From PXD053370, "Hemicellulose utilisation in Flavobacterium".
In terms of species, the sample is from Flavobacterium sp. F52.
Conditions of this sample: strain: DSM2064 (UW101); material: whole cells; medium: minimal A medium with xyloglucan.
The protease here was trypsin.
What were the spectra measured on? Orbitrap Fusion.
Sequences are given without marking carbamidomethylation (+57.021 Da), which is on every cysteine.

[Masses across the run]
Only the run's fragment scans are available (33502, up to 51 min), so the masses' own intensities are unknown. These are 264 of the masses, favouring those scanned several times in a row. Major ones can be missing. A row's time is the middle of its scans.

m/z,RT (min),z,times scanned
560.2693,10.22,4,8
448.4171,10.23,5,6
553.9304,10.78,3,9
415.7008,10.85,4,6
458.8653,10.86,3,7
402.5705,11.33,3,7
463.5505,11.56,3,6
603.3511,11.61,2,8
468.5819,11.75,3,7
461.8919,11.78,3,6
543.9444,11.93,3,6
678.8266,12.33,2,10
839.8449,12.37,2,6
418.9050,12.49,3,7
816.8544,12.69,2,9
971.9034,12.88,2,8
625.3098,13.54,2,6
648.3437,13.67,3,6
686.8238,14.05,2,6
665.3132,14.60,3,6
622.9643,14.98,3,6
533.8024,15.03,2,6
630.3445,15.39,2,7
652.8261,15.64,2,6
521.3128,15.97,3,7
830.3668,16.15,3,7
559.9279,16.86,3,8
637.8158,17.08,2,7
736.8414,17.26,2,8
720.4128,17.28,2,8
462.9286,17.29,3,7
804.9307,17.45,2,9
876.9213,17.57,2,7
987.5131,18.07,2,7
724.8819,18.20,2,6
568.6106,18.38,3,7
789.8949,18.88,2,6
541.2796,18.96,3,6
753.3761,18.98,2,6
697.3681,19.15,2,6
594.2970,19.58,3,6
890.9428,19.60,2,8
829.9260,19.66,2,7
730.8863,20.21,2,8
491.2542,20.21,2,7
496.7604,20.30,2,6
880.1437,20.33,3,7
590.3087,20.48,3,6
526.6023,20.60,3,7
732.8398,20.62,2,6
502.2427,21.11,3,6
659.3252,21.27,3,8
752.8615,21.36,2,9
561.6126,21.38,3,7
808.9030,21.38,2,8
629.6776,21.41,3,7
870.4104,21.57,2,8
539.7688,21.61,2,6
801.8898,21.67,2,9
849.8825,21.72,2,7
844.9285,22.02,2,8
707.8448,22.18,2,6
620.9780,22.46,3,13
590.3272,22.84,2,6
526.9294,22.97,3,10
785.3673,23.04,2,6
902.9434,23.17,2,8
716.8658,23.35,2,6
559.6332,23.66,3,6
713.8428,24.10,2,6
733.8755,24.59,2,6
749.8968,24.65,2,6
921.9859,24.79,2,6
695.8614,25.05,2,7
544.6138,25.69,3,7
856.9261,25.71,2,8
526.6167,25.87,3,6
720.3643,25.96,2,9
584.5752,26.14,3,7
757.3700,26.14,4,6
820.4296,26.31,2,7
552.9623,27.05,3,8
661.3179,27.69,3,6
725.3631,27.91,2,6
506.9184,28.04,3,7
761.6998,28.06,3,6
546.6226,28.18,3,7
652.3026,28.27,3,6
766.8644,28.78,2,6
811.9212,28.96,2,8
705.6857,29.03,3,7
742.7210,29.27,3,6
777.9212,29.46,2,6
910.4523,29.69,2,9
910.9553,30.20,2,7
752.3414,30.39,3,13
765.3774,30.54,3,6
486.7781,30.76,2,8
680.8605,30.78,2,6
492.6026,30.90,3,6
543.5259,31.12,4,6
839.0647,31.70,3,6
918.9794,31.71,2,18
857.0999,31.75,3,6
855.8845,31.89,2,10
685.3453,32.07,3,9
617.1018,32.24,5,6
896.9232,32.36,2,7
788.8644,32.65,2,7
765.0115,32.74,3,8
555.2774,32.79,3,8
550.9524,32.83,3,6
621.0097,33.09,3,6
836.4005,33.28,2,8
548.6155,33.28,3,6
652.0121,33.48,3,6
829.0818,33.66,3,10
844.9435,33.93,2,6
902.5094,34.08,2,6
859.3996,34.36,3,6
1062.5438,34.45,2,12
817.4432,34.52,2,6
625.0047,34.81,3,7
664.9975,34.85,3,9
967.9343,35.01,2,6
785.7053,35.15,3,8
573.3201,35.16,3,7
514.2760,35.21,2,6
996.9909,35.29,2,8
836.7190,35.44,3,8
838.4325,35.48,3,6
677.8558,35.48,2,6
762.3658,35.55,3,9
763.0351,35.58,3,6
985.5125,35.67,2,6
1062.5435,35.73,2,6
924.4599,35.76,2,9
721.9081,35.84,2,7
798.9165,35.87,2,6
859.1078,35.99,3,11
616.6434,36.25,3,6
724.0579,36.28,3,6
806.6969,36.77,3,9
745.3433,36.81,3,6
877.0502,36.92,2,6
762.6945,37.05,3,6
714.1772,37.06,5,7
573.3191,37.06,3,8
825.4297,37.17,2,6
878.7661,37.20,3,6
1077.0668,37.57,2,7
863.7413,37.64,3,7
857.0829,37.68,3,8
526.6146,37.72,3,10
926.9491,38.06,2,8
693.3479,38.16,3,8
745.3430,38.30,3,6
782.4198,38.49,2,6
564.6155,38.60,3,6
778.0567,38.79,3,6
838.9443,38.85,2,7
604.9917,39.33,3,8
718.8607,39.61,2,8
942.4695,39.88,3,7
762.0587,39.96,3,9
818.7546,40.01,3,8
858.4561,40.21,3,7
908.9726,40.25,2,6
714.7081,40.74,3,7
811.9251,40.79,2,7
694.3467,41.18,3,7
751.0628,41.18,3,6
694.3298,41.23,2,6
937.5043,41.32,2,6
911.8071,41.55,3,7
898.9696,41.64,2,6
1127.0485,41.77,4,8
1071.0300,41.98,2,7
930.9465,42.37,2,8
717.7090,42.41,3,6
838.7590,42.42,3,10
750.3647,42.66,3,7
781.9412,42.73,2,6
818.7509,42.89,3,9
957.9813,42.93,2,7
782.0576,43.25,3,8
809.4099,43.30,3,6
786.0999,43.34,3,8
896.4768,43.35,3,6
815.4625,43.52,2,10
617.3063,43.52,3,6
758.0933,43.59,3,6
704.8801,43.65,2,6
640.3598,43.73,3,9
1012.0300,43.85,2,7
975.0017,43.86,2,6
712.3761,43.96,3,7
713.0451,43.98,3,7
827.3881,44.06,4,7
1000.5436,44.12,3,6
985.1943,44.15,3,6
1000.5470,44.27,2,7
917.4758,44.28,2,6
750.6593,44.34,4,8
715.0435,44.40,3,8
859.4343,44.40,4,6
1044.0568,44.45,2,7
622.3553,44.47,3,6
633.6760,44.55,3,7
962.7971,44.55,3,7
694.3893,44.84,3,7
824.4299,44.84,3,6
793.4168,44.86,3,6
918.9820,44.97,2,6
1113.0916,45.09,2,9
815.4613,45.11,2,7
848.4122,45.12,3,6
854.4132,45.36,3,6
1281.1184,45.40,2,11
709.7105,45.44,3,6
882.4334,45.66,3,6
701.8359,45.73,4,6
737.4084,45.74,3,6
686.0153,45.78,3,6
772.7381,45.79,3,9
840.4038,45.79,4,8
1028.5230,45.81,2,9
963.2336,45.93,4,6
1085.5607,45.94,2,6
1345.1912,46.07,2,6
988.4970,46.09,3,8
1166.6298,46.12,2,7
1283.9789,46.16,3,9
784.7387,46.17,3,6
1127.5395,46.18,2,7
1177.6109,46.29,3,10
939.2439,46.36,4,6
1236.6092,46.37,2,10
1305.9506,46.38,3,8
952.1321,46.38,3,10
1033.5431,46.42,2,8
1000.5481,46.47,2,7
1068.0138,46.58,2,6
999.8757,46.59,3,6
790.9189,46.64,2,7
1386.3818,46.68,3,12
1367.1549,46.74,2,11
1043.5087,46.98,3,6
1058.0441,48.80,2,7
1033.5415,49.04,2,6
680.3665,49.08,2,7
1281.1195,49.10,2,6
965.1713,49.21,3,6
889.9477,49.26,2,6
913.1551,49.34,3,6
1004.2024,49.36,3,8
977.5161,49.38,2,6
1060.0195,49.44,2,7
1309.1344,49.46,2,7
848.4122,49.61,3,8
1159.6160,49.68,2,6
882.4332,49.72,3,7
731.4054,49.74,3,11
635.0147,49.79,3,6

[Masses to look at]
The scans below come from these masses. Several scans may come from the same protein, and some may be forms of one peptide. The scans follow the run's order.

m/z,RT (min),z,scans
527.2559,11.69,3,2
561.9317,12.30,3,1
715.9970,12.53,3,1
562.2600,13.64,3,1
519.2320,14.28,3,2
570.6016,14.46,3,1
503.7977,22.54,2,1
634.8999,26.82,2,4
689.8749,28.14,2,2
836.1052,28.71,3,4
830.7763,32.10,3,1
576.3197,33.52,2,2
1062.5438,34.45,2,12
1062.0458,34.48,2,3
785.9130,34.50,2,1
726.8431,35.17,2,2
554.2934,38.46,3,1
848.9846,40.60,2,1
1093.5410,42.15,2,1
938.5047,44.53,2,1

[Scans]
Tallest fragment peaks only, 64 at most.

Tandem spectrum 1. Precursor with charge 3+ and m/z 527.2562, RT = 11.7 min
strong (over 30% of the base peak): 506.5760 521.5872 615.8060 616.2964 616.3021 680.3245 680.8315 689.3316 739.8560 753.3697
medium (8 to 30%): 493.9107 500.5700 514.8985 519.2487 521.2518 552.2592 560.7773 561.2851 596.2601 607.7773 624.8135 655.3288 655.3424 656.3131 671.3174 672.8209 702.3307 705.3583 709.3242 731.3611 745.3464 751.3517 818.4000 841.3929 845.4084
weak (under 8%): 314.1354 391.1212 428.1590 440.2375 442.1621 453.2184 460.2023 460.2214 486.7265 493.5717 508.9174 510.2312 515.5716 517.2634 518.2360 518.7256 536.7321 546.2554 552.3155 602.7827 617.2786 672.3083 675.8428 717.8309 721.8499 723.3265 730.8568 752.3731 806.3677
Annotation: 314.1354 [b3-H2O]; 460.2023 [b4]; 493.5717 [y12+++]; 493.9107 [y12+++ iso1]; 517.2634 [y8++]; 518.7256 [b9-H2O++]; 521.2518 [precursor-H2O+++]; 521.5872 [precursor-NH3+++]; 552.2592 [y9-NH3++]; 560.7773 [y9++]; 596.2601 [b10++]; 615.8060 [y10-H2O++]; 616.3021 [y10-NH3++]; 624.8135 [y10++]; 655.3424 [y5]; 680.3245 [y11-H2O++]; 680.8315 [y11-NH3++]; 689.3316 [y11++]; 730.8568 [y12-H2O++]; 739.8560 [y12++]; 745.3464 [b7-NH3]; 818.4000 [y6]
Peptide candidates:
#1 TTEQSSKYEHLEK	99%

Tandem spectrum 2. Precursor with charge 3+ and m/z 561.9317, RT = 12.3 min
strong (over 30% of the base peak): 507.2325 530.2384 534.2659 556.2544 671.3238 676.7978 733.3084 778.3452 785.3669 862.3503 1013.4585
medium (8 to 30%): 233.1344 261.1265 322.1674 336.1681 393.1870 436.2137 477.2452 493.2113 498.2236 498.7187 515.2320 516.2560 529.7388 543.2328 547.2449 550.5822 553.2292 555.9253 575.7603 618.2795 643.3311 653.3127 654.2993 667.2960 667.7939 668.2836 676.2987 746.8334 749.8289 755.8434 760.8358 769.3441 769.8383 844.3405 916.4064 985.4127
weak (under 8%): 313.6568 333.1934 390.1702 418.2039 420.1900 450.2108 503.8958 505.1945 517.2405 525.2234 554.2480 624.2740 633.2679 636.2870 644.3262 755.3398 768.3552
Annotation: 333.1934 [b3]; 336.1681 [b6++]; 393.1870 [y7++]; 450.2108 [b8++]; 477.2452 [y4]; 498.2236 [b9-H2O++]; 498.7187 [b9-NH3++]; 507.2325 [b9++]; 516.2560 [b5-H2O]; 517.2405 [b5-NH3]; 534.2659 [b5]; 555.9253 [precursor-H2O+++]; 556.2544 [precursor-NH3+++]; 575.7603 [b10++]; 624.2740 [b12-NH3++]; 643.3311 [a6]; 653.3127 [b6-H2O]; 654.2993 [b6-NH3]; 667.2960 [b13-H2O++]; 667.7939 [b13-H2O++ iso1]; 671.3238 [b6]; 676.2987 [b13++]; 676.7978 [b13++ iso1]; 749.8289 [y13++]; 769.3441 [b14++]; 769.8383 [y14-NH3++]; 778.3452 [y14++]; 785.3669 [y7]; 916.4064 [y8]; 1013.4585 [b9]
Peptide candidates:
#1 KGFNSHPMNHGGSWK	99%

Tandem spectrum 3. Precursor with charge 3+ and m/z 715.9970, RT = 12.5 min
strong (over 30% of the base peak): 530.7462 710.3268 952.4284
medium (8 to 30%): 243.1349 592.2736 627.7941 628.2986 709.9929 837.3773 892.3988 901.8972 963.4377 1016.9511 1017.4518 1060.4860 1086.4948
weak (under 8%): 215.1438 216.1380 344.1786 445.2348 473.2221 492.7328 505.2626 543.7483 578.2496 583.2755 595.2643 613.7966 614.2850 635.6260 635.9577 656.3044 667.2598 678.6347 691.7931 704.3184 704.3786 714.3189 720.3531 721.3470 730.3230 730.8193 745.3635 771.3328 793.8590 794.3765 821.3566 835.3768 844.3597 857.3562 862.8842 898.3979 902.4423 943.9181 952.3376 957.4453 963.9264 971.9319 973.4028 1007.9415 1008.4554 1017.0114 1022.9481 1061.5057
Annotation: 243.1349 [b2]; 344.1786 [b3]; 473.2221 [b4]; 505.2626 [y5]; 530.7462 [y11++]; 543.7483 [b10++]; 583.2755 [b11-H2O++]; 592.2736 [b11++]; 595.2643 [y12++]; 627.7941 [b12++]; 628.2986 [b12++ iso1]; 656.3044 [b13++]; 709.9929 [precursor-H2O+++]; 710.3268 [precursor-NH3+++]; 720.3531 [y7]; 745.3635 [b7]; 793.8590 [y16++]; 821.3566 [b16++]; 835.3768 [y8]; 837.3773 [y17++]; 862.8842 [b17-H2O++]; 892.3988 [y9]; 898.3979 [b18-H2O++]; 901.8972 [y18++]; 943.9181 [y19-NH3++]; 952.4284 [y19++]; 957.4453 [b9]; 963.4377 [y10]; 971.9319 [b19++]; 1007.9415 [y20-H2O++]; 1008.4554 [y20-NH3++]; 1016.9511 [y20++]; 1017.4518 [y20++ iso1]; 1060.4860 [y11]; 1086.4948 [b10]
Peptide candidates:
#1 IETESKGPDEPAGDNTTAEGK	99%

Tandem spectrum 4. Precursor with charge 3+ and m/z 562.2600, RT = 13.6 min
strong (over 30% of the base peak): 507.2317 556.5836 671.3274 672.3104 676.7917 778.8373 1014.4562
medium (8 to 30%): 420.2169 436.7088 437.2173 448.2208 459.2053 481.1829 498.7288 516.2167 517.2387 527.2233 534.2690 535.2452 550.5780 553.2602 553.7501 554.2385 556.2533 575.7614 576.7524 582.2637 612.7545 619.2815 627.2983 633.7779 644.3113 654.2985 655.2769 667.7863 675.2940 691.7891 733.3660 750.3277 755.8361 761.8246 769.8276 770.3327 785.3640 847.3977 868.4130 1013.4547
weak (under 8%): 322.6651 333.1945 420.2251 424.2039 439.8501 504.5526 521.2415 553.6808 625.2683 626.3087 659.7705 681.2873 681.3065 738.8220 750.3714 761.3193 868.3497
Relative to scan 2, this peptide measures about 0.98 Da heavier. Recurring here: scan 2's b3 and y7. Moved by the same mass, divided by the ion's charge: scan 2's b5 to 535.2452, b6 to 672.3104, b9 to 1014.4562, b13++ to 676.7917, b14++ to 769.8276.
Annotation: 333.1945 [b3]; 420.2251 [y3]; 448.2208 [b4]; 498.7288 [b9-H2O++]; 507.2317 [y9++]; 517.2387 [b5-H2O]; 534.2690 [y5]; 535.2452 [b5]; 556.2533 [precursor-H2O+++]; 556.5836 [precursor-NH3+++]; 575.7614 [y10++]; 619.2815 [y11++]; 644.3113 [a6]; 654.2985 [b6-H2O]; 655.2769 [b6-NH3]; 667.7863 [b13-H2O++]; 671.3274 [y6]; 672.3104 [b6]; 676.7917 [b13++]; 750.3277 [y13++]; 761.3193 [b14-NH3++]; 761.8246 [b14-NH3++ iso1]; 769.8276 [b14++]; 770.3327 [y14-NH3++]; 778.8373 [y14++]; 785.3640 [y7]; 1013.4547 [y9]; 1014.4562 [b9]
Peptide candidates:
#1 KGFN(deam)SHPMNHGGSWK	98%

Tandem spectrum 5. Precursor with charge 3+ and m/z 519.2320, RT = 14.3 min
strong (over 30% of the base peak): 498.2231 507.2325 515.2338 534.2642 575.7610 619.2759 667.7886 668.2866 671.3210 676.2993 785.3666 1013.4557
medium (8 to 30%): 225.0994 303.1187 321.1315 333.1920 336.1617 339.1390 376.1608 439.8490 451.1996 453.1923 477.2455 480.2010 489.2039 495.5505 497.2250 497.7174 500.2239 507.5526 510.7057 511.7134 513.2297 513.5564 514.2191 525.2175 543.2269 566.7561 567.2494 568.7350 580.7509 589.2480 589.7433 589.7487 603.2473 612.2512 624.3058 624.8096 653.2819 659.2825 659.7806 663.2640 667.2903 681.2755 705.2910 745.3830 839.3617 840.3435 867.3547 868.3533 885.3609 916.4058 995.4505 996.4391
Relative to scan 2, the neutral mass is about 128.10 Da lighter. Shared peaks include scan 2's y4, y7 and y8. Shifted by that mass, divided by the ion's charge: that scan's b6 to 543.2269 (b5 here), b9 to 885.3609 (b8 here), b10++ to 511.7134 (b9++ here), b13++ to 612.2512 (b12++ here), b14++ to 705.2910 (b13++ here).
Annotation: 321.1315 [int. NSH-H2O]; 333.1920 [y2]; 336.1617 [y6++]; 339.1390 [int. NSH]; 451.1996 [y12+++]; 453.1923 [int. SHPM]; 477.2455 [y4]; 480.2010 [int. HPMN]; 498.2231 [y9-H2O++]; 500.2239 [y13+++]; 507.2325 [y9++]; 511.7134 [b9++]; 513.2297 [precursor-H2O+++]; 513.5564 [precursor-NH3+++]; 515.2338 [a5]; 525.2175 [b5-H2O]; 534.2642 [y5]; 543.2269 [b5]; 566.7561 [y10-H2O++]; 567.2494 [y10-NH3++]; 568.7350 [b11++]; 575.7610 [y10++]; 603.2473 [b12-H2O++]; 612.2512 [b12++]; 619.2759 [y11++]; 667.2903 [y12-H2O++]; 667.7886 [y12-NH3++]; 668.2866 [y12-NH3++ iso1]; 671.3210 [y6]; 676.2993 [y12++]; 705.2910 [b13++]; 785.3666 [y7]; 867.3547 [b8-H2O]; 885.3609 [b8]; 916.4058 [y8]; 995.4505 [y9-H2O]; 996.4391 [y9-NH3]; 1013.4557 [y9]
Peptide candidates:
#1 GFNSHPMNHGGSWK	99%

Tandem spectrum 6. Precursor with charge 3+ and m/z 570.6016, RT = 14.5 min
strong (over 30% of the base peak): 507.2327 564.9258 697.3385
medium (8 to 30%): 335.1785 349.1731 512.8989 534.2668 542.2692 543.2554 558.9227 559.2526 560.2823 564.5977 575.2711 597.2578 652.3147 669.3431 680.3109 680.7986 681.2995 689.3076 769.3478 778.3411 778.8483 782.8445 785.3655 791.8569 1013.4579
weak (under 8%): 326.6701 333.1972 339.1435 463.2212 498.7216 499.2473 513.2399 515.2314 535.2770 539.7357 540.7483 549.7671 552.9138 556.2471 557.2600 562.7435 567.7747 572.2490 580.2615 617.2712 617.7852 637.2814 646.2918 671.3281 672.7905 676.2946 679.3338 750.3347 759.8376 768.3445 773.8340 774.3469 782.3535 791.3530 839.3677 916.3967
Against scan 2, this peptide measures about 26.01 Da heavier. Recurring here: scan 2's y7, y8 and y14++. Moved by the same mass, divided by the ion's charge: scan 2's b5 to 560.2823, b6 to 697.3385, b6++ to 349.1731, b8++ to 463.2212, b13++ to 689.3076.
Annotation: 333.1972 [y2]; 349.1731 [b6++]; 463.2212 [b8++]; 498.7216 [y9-NH3++]; 507.2327 [y9++]; 534.2668 [y5]; 542.2692 [b5-H2O]; 543.2554 [b5-NH3]; 560.2823 [b5]; 564.5977 [precursor-H2O+++]; 564.9258 [precursor-NH3+++]; 580.2615 [b10-NH3++]; 617.2712 [b11++]; 637.2814 [b12-NH3++]; 669.3431 [a6]; 671.3281 [y6]; 676.2946 [y12++]; 679.3338 [b6-H2O]; 680.3109 [b6-NH3]; 680.7986 [b13-NH3++]; 681.2995 [b13-NH3++ iso1]; 689.3076 [b13++]; 697.3385 [b6]; 768.3445 [y7-NH3]; 769.3478 [y14-H2O++]; 773.8340 [b14-NH3++]; 778.3411 [y14++]; 778.8483 [y14++ iso1]; 782.3535 [b14++]; 785.3655 [y7]; 916.3967 [y8]; 1013.4579 [y9]
Peptide candidates:
#1 (+26)-KGFNSHPMNHGGSWK	80%

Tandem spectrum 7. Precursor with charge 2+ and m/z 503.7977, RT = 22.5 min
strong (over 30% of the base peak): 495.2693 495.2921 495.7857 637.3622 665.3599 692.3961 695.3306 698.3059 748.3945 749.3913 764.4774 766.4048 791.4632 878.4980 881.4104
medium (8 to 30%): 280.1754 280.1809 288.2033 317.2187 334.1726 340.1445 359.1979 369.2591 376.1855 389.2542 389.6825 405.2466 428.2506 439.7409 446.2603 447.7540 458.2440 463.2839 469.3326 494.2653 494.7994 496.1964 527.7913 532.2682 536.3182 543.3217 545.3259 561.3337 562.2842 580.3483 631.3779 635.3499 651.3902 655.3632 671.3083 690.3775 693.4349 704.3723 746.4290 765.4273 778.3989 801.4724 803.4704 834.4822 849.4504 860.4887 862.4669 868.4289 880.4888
Annotation: 317.2187 [y3]; 334.1726 [int. SVF]; 376.1855 [int. FVE]; 428.2506 [y4-H2O]; 446.2603 [y4]; 494.7994 [precursor-H2O++]; 495.2921 [precursor-NH3++]; 543.3217 [b5-H2O]; 545.3259 [y5]; 561.3337 [b5]; 690.3775 [b6]; 692.3961 [y6]; 791.4632 [y7]; 803.4704 [b7]; 860.4887 [b8]; 878.4980 [y8]
Peptide candidates:
#1 KSVFVELGK	99%

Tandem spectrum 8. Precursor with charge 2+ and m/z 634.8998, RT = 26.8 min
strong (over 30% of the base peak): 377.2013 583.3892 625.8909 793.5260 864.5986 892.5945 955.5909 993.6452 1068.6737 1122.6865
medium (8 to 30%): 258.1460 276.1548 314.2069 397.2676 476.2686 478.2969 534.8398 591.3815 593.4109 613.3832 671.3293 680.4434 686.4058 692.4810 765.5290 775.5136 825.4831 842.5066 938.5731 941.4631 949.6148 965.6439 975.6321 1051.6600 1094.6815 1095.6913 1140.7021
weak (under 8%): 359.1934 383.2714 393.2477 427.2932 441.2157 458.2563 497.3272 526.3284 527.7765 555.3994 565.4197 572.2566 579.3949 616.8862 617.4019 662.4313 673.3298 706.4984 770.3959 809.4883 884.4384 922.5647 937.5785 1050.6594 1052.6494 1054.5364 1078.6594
Annotation: 258.1460 [y2-H2O]; 276.1548 [y2]; 314.2069 [b3]; 359.1934 [y3-H2O]; 377.2013 [y3]; 397.2676 [b7++]; 427.2932 [b4]; 458.2563 [y4-H2O]; 476.2686 [y4]; 478.2969 [y8++]; 497.3272 [b9++]; 526.3284 [y9-NH3++]; 534.8398 [y9++]; 555.3994 [a5]; 583.3892 [b5]; 591.3815 [y10++]; 625.8909 [precursor-H2O++]; 662.4313 [b6-H2O]; 680.4434 [b6]; 686.4058 [y6]; 765.5290 [a7]; 775.5136 [b7-H2O]; 793.5260 [b7]; 825.4831 [y7-NH3]; 842.5066 [y7]; 864.5986 [a8]; 892.5945 [b8]; 937.5785 [y8-H2O]; 938.5731 [y8-NH3]; 955.5909 [y8]; 965.6439 [a9]; 975.6321 [b9-H2O]; 993.6452 [b9]; 1050.6594 [y9-H2O]; 1068.6737 [y9]; 1122.6865 [b10]
Peptide candidates:
#1 SIIIRPIVTEK	99%
Probable co-eluting peptide: LTIGNVVMHER/2 at m/z 634.84, with 441.2157 [y3]; 572.2566 [y4]; 671.3293 [y5]; 770.3959 [y6]; 884.4384 [y7]; 941.4631 [y8]; 1054.5364 [y9]

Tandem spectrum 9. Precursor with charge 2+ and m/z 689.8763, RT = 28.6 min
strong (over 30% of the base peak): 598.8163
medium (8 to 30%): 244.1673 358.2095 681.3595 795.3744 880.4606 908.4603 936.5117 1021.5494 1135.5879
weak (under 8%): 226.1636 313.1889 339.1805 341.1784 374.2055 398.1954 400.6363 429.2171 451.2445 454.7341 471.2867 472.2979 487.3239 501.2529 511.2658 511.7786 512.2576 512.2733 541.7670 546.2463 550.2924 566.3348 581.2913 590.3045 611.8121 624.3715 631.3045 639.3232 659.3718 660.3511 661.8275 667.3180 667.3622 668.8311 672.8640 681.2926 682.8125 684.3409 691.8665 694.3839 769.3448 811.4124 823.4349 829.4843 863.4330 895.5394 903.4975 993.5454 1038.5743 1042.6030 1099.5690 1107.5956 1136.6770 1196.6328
Annotation: 244.1673 [y2]; 341.1784 [y3-NH3]; 358.2095 [y3]; 398.1954 [b6++]; 451.2445 [b3]; 454.7341 [b7++]; 471.2867 [y4]; 639.3232 [a5]; 667.3180 [b5]; 681.3595 [precursor-NH3++]; 795.3744 [b6]; 880.4606 [a7]; 908.4603 [b7]; 993.5454 [a8]; 1021.5494 [b8]; 1107.5956 [a9]; 1135.5879 [b9]
Peptide candidates:
#1 RFFSEQLINPK	99%

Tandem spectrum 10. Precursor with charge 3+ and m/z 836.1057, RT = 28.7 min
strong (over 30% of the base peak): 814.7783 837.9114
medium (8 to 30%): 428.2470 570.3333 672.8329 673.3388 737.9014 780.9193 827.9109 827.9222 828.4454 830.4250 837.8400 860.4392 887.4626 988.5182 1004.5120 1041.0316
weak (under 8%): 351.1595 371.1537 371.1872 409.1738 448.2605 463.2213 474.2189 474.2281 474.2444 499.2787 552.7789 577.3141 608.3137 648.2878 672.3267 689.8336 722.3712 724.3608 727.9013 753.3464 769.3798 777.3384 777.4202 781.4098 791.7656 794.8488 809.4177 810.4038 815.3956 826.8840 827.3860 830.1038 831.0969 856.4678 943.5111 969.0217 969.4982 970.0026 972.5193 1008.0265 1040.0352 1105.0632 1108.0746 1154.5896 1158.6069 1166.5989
Annotation: 428.2470 [b4]; 499.2787 [b5]; 570.3333 [b6]; 777.4202 [y14-CH4SO++]; 809.4177 [y14++]; 830.1038 [precursor-H2O+++]; 830.4250 [precursor-NH3+++]; 887.4626 [y16++]; 972.5193 [b10-H2O]; 1004.5120 [y8]; 1008.0265 [y19-CH4SO++]; 1040.0352 [y19++]; 1166.5989 [b22++]
Peptide candidates:
#1 KAVEAAYGVTIVSVNTM(ox)NVRPDR	90%

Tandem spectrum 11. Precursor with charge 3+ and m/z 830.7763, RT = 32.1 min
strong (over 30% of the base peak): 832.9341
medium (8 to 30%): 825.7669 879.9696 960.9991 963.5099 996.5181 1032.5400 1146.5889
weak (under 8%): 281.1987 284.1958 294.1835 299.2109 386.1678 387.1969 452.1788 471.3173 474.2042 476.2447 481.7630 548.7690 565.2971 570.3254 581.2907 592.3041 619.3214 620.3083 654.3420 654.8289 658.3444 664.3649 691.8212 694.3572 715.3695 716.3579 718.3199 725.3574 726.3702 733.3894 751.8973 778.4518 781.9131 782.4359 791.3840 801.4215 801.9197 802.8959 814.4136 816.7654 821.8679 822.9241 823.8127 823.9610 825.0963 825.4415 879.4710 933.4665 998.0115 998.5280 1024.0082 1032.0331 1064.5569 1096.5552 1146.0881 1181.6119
Against scan 10, this peptide measures about 15.99 Da lighter. The peaks in common include that scan's b6. Moved by the same mass, divided by the ion's charge: scan 10's y14++ to 801.4215, y16++ to 879.4710, y19++ to 1032.0331.
Annotation: 281.1987 [b3-H2O]; 299.2109 [b3]; 387.1969 [y3]; 570.3254 [b6]; 592.3041 [y10-H2O++]; 694.3572 [y12++]; 715.3695 [b7-H2O]; 716.3579 [b7-NH3]; 733.3894 [b7]; 801.4215 [y14++]; 801.9197 [y14++ iso1]; 825.0963 [precursor-NH3+++]; 879.4710 [y16++]; 879.9696 [y16++ iso1]; 960.9991 [y17++]; 996.5181 [y18++]; 1032.0331 [y19++]; 1096.5552 [y20++]; 1146.0881 [y21++]; 1146.5889 [y21++ iso1]; 1181.6119 [y22++]
Peptide candidates:
#1 KAVEAAYGVTIVSVNTMNVRPDR	90%

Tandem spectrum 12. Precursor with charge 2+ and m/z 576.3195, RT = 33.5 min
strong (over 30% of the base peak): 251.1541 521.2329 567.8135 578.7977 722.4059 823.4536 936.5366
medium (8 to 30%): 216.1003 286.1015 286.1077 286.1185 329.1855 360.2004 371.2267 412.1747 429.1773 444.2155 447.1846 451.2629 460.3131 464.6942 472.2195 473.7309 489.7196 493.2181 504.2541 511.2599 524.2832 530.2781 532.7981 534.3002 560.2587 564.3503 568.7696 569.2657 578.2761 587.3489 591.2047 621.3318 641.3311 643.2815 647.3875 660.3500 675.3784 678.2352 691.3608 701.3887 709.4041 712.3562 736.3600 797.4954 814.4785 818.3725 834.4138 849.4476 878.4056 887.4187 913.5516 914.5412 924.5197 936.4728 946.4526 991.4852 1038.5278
Annotation: 216.1003 [b2]; 329.1855 [b3]; 460.3131 [y4]; 524.2832 [y9-NH3++]; 532.7981 [y9++]; 567.8135 [precursor-NH3++]; 722.4059 [y6]; 823.4536 [y7]; 936.5366 [y8]
Peptide candidates:
#1 SQITFDTLVK	98%

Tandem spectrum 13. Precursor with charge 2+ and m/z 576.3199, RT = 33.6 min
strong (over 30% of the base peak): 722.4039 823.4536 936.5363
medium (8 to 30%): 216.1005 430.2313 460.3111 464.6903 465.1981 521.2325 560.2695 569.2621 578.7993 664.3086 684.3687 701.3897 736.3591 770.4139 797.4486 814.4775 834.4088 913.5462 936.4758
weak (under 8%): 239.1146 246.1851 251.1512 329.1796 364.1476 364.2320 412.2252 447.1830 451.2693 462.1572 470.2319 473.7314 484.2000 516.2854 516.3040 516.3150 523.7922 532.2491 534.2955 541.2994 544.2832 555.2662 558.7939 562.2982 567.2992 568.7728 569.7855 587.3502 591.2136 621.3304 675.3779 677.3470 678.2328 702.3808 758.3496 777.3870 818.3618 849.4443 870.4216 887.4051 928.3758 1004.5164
Same precursor as scan 12 and at about the same time. The peaks in common include scan 12's b2, b3, y4, y6, y7 and y8.
Annotation: 216.1005 [b2]; 246.1851 [y2]; 329.1796 [b3]; 364.1476 [int. TFD]; 412.2252 [y7++]; 430.2313 [b4]; 460.3111 [y4]; 465.1981 [int. TFDT]; 523.7922 [y9-H2O++]; 560.2695 [b5-NH3]; 722.4039 [y6]; 823.4536 [y7]; 936.5363 [y8]
Peptide candidates:
#1 SQITFDTLVK	95%

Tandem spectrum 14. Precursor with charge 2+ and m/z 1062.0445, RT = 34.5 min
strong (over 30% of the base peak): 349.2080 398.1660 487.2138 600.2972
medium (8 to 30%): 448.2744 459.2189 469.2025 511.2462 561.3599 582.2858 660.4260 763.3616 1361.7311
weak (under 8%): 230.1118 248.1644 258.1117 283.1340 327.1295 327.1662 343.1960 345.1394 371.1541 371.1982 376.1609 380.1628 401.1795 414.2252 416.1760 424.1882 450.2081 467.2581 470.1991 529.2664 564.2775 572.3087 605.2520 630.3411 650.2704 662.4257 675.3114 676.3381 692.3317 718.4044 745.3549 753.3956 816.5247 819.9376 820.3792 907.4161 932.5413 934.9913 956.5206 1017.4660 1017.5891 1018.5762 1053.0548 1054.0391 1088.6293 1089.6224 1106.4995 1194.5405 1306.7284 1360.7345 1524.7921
Annotation: 230.1118 [a3]; 248.1644 [y2]; 258.1117 [b3]; 327.1295 [b4-H2O]; 343.1960 [int. SAAI]; 345.1394 [b4]; 349.2080 [y3]; 398.1660 [b5-H2O]; 401.1795 [int. QASN]; 416.1760 [b5]; 448.2744 [y4]; 459.2189 [a6]; 469.2025 [b6-H2O]; 487.2138 [b6]; 561.3599 [y5]; 582.2858 [b7-H2O]; 600.2972 [b7]; 660.4260 [y6]; 745.3549 [b8-H2O]; 753.3956 [y15-H2O++]; 763.3616 [b8]; 816.5247 [y8]; 820.3792 [b9]; 907.4161 [b10]; 1017.4660 [b11-H2O]; 1017.5891 [y10]; 1053.0548 [precursor-H2O++]; 1088.6293 [y11]; 1106.4995 [b12]; 1360.7345 [y14]
Peptide candidates:
#1 DAASAAIYGSQASNGVVLVTTK	99%

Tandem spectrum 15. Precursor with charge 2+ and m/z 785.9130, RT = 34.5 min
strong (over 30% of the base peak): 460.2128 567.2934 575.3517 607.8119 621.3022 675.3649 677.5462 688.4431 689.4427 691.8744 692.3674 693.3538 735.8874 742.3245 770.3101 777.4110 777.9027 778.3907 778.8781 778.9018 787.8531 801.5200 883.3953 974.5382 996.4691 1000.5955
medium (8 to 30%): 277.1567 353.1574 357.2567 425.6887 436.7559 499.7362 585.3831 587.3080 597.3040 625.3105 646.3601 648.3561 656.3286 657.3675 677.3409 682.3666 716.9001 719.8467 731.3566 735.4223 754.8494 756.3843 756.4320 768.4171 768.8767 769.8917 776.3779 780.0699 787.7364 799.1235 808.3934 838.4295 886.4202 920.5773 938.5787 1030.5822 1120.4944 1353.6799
Annotation: 575.3517 [y5]; 648.3561 [y11++]; 677.3409 [b12++]; 688.4431 [y6]; 691.8744 [y12++]; 770.3101 [b7]; 801.5200 [y7]; 883.3953 [b8]; 938.5787 [y8]; 996.4691 [b9]; 1353.6799 [b12]
Peptide candidates:
#1 TSSNDQHLLPFLAK	99%

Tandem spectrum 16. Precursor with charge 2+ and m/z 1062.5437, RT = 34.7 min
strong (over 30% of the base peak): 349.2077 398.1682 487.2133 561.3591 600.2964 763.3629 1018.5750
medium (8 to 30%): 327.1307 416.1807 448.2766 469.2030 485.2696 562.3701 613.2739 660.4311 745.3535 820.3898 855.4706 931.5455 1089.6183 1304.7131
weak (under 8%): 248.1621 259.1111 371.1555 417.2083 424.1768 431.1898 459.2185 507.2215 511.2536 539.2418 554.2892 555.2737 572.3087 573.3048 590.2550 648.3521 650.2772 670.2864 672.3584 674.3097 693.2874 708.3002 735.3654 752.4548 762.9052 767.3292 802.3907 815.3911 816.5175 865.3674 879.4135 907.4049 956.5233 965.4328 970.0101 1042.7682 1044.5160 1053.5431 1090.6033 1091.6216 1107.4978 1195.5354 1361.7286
Relative to scan 14, this peptide measures about 1.00 Da heavier. The peaks in common include scan 14's b9, b10, y2, y3, y4, y5, y6 and y8. Moved by the same mass: scan 14's y10 to 1018.5750, y11 to 1089.6183, y14 to 1361.7286.
Annotation: 248.1621 [y2]; 327.1307 [b4-H2O]; 349.2077 [y3]; 398.1682 [b5-H2O]; 416.1807 [b5]; 448.2766 [y4]; 459.2185 [a6]; 469.2030 [b6-H2O]; 487.2133 [b6]; 561.3591 [y5]; 600.2964 [b7]; 660.4311 [y6]; 672.3584 [y14-H2O++]; 735.3654 [a8]; 745.3535 [b8-H2O]; 762.9052 [y15++]; 763.3629 [b8]; 816.5175 [y8]; 820.3898 [b9]; 907.4049 [b10]; 931.5455 [y9]; 1018.5750 [y10]; 1053.5431 [precursor-H2O++]; 1089.6183 [y11]; 1304.7131 [y13]; 1361.7286 [y14]
Peptide candidates:
#1 DAASAAIYGSQASN(deam)GVVLVTTK	99%

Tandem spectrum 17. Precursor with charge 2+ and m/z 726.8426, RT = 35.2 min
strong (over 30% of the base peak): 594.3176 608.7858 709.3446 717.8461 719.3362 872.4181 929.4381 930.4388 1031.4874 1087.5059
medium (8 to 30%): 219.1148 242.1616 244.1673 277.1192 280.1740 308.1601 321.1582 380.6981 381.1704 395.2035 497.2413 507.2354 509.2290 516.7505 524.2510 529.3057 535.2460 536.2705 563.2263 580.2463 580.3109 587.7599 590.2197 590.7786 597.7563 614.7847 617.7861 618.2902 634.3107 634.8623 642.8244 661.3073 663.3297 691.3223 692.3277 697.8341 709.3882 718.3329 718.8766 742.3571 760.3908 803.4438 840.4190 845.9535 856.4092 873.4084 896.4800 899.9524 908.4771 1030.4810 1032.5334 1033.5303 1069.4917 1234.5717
Annotation: 219.1148 [b2]; 507.2354 [y9-NH3++]; 524.2510 [b5]; 535.2460 [y10-H2O++]; 594.3176 [y5]; 608.7858 [y11-H2O++]; 617.7861 [y11++]; 691.3223 [y12++]; 692.3277 [y6-NH3]; 709.3446 [y6]; 717.8461 [precursor-H2O++]; 718.3329 [precursor-NH3++]; 872.4181 [y7]; 929.4381 [y8]; 930.4388 [y8 iso1]; 1030.4810 [y9]; 1069.4917 [y10-H2O]; 1087.5059 [y10]; 1234.5717 [y11]
Peptide candidates:
#1 AFFGTGYDGNYLK	99%

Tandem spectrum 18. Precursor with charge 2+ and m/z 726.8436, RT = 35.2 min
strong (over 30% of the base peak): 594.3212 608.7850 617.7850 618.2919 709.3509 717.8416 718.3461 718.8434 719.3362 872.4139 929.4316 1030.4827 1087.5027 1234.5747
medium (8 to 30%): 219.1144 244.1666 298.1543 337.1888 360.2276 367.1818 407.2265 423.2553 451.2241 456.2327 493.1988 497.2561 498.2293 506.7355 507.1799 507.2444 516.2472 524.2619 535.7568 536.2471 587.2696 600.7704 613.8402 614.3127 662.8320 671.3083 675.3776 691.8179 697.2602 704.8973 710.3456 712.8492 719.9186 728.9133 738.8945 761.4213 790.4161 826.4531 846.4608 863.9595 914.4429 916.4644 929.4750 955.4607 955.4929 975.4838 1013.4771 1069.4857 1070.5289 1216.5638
Same precursor as scan 17 and at about the same time. Shared peaks include that scan's y5, y6, y7, y8, y9, y10, y11 and y11++.
Annotation: 219.1144 [b2]; 423.2553 [y3]; 506.7355 [y9-H2O++]; 594.3212 [y5]; 608.7850 [y11-H2O++]; 617.7850 [y11++]; 709.3509 [y6]; 717.8416 [precursor-H2O++]; 718.3461 [precursor-H2O++ iso1]; 718.8434 [precursor-H2O++ iso2]; 872.4139 [y7]; 929.4316 [y8]; 1030.4827 [y9]; 1069.4857 [y10-H2O]; 1087.5027 [y10]; 1216.5638 [y11-H2O]; 1234.5747 [y11]
Peptide candidates:
#1 AFFGTGYDGNYLK	99%

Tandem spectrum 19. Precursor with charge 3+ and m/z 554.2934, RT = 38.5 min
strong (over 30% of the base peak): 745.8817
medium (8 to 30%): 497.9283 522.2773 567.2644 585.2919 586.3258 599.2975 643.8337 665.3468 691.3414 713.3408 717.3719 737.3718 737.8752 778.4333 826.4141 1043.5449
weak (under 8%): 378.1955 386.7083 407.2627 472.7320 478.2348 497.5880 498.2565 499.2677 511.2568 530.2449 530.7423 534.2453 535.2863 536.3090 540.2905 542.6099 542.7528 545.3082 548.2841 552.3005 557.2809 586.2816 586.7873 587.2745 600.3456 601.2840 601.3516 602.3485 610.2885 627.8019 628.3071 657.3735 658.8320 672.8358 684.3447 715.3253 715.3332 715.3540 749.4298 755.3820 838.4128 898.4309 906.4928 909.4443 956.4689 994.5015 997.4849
Annotation: 378.1955 [b7++]; 407.2627 [y3]; 497.5880 [y12+++]; 522.2773 [y8++]; 535.2863 [y13+++]; 536.3090 [y4]; 548.2841 [precursor-H2O+++]; 586.3258 [y9++]; 627.8019 [b11++]; 628.3071 [b11++ iso1]; 643.8337 [y10++]; 665.3468 [y5]; 684.3447 [b12++]; 717.3719 [y11++]; 737.3718 [b7-H2O]; 745.8817 [y12++]; 755.3820 [b7]; 778.4333 [y6]; 906.4928 [y7]; 1043.5449 [y8]
Peptide candidates:
#1 GIGFDKHQIEELFK	99%

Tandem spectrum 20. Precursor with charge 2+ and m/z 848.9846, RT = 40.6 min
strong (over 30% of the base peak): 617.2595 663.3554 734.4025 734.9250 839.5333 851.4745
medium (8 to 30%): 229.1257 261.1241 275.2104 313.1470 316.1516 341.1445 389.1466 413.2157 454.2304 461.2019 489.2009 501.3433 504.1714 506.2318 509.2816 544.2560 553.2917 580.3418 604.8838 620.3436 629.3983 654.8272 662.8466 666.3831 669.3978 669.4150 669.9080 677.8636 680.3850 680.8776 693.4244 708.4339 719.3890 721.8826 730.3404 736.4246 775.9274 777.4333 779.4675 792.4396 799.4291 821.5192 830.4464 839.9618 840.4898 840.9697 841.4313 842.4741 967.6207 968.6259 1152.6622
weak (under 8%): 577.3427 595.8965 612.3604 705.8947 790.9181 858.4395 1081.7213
Annotation: 389.1466 [int. MEQ]; 461.2019 [a4]; 489.2009 [b4]; 501.3433 [y4]; 504.1714 [int. DMEQ]; 580.3418 [int. PLQQL]; 604.8838 [y10++]; 612.3604 [y5-NH3]; 617.2595 [b5]; 629.3983 [y5]; 662.8466 [b11++]; 669.4150 [y11++]; 693.4244 [int. PLQQLI]; 719.3890 [b12++]; 730.3404 [b6]; 734.9250 [y12++]; 775.9274 [b13++]; 792.4396 [y13++]; 830.4464 [a7]; 839.5333 [y7]; 840.4898 [precursor-NH3++]; 858.4395 [b7]; 967.6207 [y8]; 968.6259 [y8 iso1]
Peptide candidates:
#1 IDMEQLKPLQQLIK	99%

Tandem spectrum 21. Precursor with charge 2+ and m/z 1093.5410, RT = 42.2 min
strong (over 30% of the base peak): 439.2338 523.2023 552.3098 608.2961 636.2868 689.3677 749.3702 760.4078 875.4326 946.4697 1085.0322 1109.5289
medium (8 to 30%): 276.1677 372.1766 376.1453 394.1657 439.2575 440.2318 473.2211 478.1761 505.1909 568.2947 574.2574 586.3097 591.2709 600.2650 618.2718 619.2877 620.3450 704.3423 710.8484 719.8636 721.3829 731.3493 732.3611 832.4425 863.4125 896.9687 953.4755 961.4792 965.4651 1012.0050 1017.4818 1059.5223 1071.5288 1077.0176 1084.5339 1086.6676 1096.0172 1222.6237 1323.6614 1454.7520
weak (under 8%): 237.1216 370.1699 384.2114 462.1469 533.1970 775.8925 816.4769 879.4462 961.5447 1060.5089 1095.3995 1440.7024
Annotation: 237.1216 [a2]; 276.1677 [y2]; 372.1766 [int. EEL]; 376.1453 [b3-H2O]; 394.1657 [b3]; 439.2338 [y3]; 473.2211 [int. TEEL]; 505.1909 [b4-H2O]; 523.2023 [b4]; 552.3098 [y4]; 618.2718 [b5-H2O]; 636.2868 [b5]; 689.3677 [y5]; 710.8484 [y12-NH3++]; 731.3493 [b6-H2O]; 749.3702 [b6]; 760.4078 [y6]; 775.8925 [y13++]; 832.4425 [y14++]; 863.4125 [b7]; 875.4326 [y7]; 896.9687 [y15++]; 946.4697 [y8]; 961.4792 [y16++]; 1012.0050 [y17++]; 1059.5223 [b9-H2O]; 1060.5089 [b9-NH3]; 1084.5339 [precursor-H2O++]; 1085.0322 [precursor-NH3++]; 1109.5289 [y9]; 1222.6237 [y10]; 1323.6614 [y11]
Peptide candidates:
#1 YTEELLNTLYADAHLYTR	99%

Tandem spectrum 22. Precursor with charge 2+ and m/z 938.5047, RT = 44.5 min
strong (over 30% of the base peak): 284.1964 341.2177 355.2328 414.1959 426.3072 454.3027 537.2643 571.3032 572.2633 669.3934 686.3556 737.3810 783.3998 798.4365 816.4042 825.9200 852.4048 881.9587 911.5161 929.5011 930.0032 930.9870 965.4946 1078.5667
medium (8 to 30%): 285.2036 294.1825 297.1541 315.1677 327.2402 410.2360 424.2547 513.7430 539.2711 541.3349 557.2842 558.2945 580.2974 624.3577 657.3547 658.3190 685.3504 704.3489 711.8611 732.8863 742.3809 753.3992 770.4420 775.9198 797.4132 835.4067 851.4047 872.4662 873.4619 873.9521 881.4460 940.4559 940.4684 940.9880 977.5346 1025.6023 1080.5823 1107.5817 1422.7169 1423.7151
Annotation: 284.1964 [b3]; 294.1825 [y2]; 297.1541 [int. VSQ-H2O]; 315.1677 [int. VSQ]; 327.2402 [a4]; 341.2177 [int. IGAV]; 355.2328 [b4]; 426.3072 [a5]; 454.3027 [b5]; 537.2643 [y4]; 541.3349 [b6]; 669.3934 [b7]; 711.8611 [y12++]; 737.3810 [y6]; 770.4420 [a8]; 798.4365 [b8]; 816.4042 [y15-H2O++]; 852.4048 [y7]; 873.4619 [y16-NH3++]; 881.9587 [y16++]; 911.5161 [b9]; 929.5011 [precursor-H2O++]; 930.0032 [precursor-NH3++]; 965.4946 [y8]; 1078.5667 [y9]; 1422.7169 [y12]; 1423.7151 [y12 iso1]
Peptide candidates:
#1 LIGAVSQEILDSINEFK	99%

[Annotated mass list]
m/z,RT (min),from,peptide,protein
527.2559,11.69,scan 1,TTEQSSKYEHLEK,-
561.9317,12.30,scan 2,KGFNSHPMNHGGSWK,UPF0173 metal-dependent hydrolase SAMN02927916_1956 (A0ABY0LMW0)
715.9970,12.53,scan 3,IETESKGPDEPAGDNTTAEGK,-
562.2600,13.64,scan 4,KGFN(deam)SHPMNHGGSWK,UPF0173 metal-dependent hydrolase SAMN02927916_1956 (A0ABY0LMW0)
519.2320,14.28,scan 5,GFNSHPMNHGGSWK,UPF0173 metal-dependent hydrolase SAMN02927916_1956 (A0ABY0LMW0)
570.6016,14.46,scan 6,(+26)-KGFNSHPMNHGGSWK (uncertain),"UPF0173 metal-dependent hydrolase SAMN02927916_1956 (A0ABY0LMW0), if the peptide is right"
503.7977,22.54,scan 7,KSVFVELGK,Acyl-CoA reductase (LuxC) (A0ABY0LI90)
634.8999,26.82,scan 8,SIIIRPIVTEK,rplW
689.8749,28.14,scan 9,RFFSEQLINPK,-
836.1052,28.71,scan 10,KAVEAAYGVTIVSVNTM(ox)NVRPDR,rplW
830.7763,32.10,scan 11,KAVEAAYGVTIVSVNTMNVRPDR,rplW
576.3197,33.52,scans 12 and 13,SQITFDTLVK,-
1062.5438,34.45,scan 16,DAASAAIYGSQASN(deam)GVVLVTTK,-
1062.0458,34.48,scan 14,DAASAAIYGSQASNGVVLVTTK,-
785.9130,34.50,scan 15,TSSNDQHLLPFLAK,Acyl-CoA reductase (LuxC) (A0ABY0LI90)
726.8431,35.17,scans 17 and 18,AFFGTGYDGNYLK,-
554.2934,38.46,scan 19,GIGFDKHQIEELFK,-
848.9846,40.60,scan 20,IDMEQLKPLQQLIK,-
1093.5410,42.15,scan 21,YTEELLNTLYADAHLYTR,-
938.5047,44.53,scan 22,LIGAVSQEILDSINEFK,-

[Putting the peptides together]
- Scans 2, 4 and 5: 2 peptides of UPF0173 metal-dependent hydrolase SAMN02927916_1956 (SAMN02927916_1956, A0ABY0LMW0, Flavobacterium anhuiense). These scans cover residues 82-96 of its 225 residues. Scan 6 may belong here too.
- Scans 7 and 15: 2 peptides of Acyl-CoA reductase (LuxC) (SAMN02927916_1460, A0ABY0LI90, Flavobacterium anhuiense). These scans cover residues 7-15 and 127-140 of its 357 residues.
- Scans 8, 10 and 11: 2 peptides of Large ribosomal subunit protein uL23 (rplW, A0A1G5J825, Flavobacterium anhuiense). These scans cover residues 2-12 and 38-60 of its 96 residues.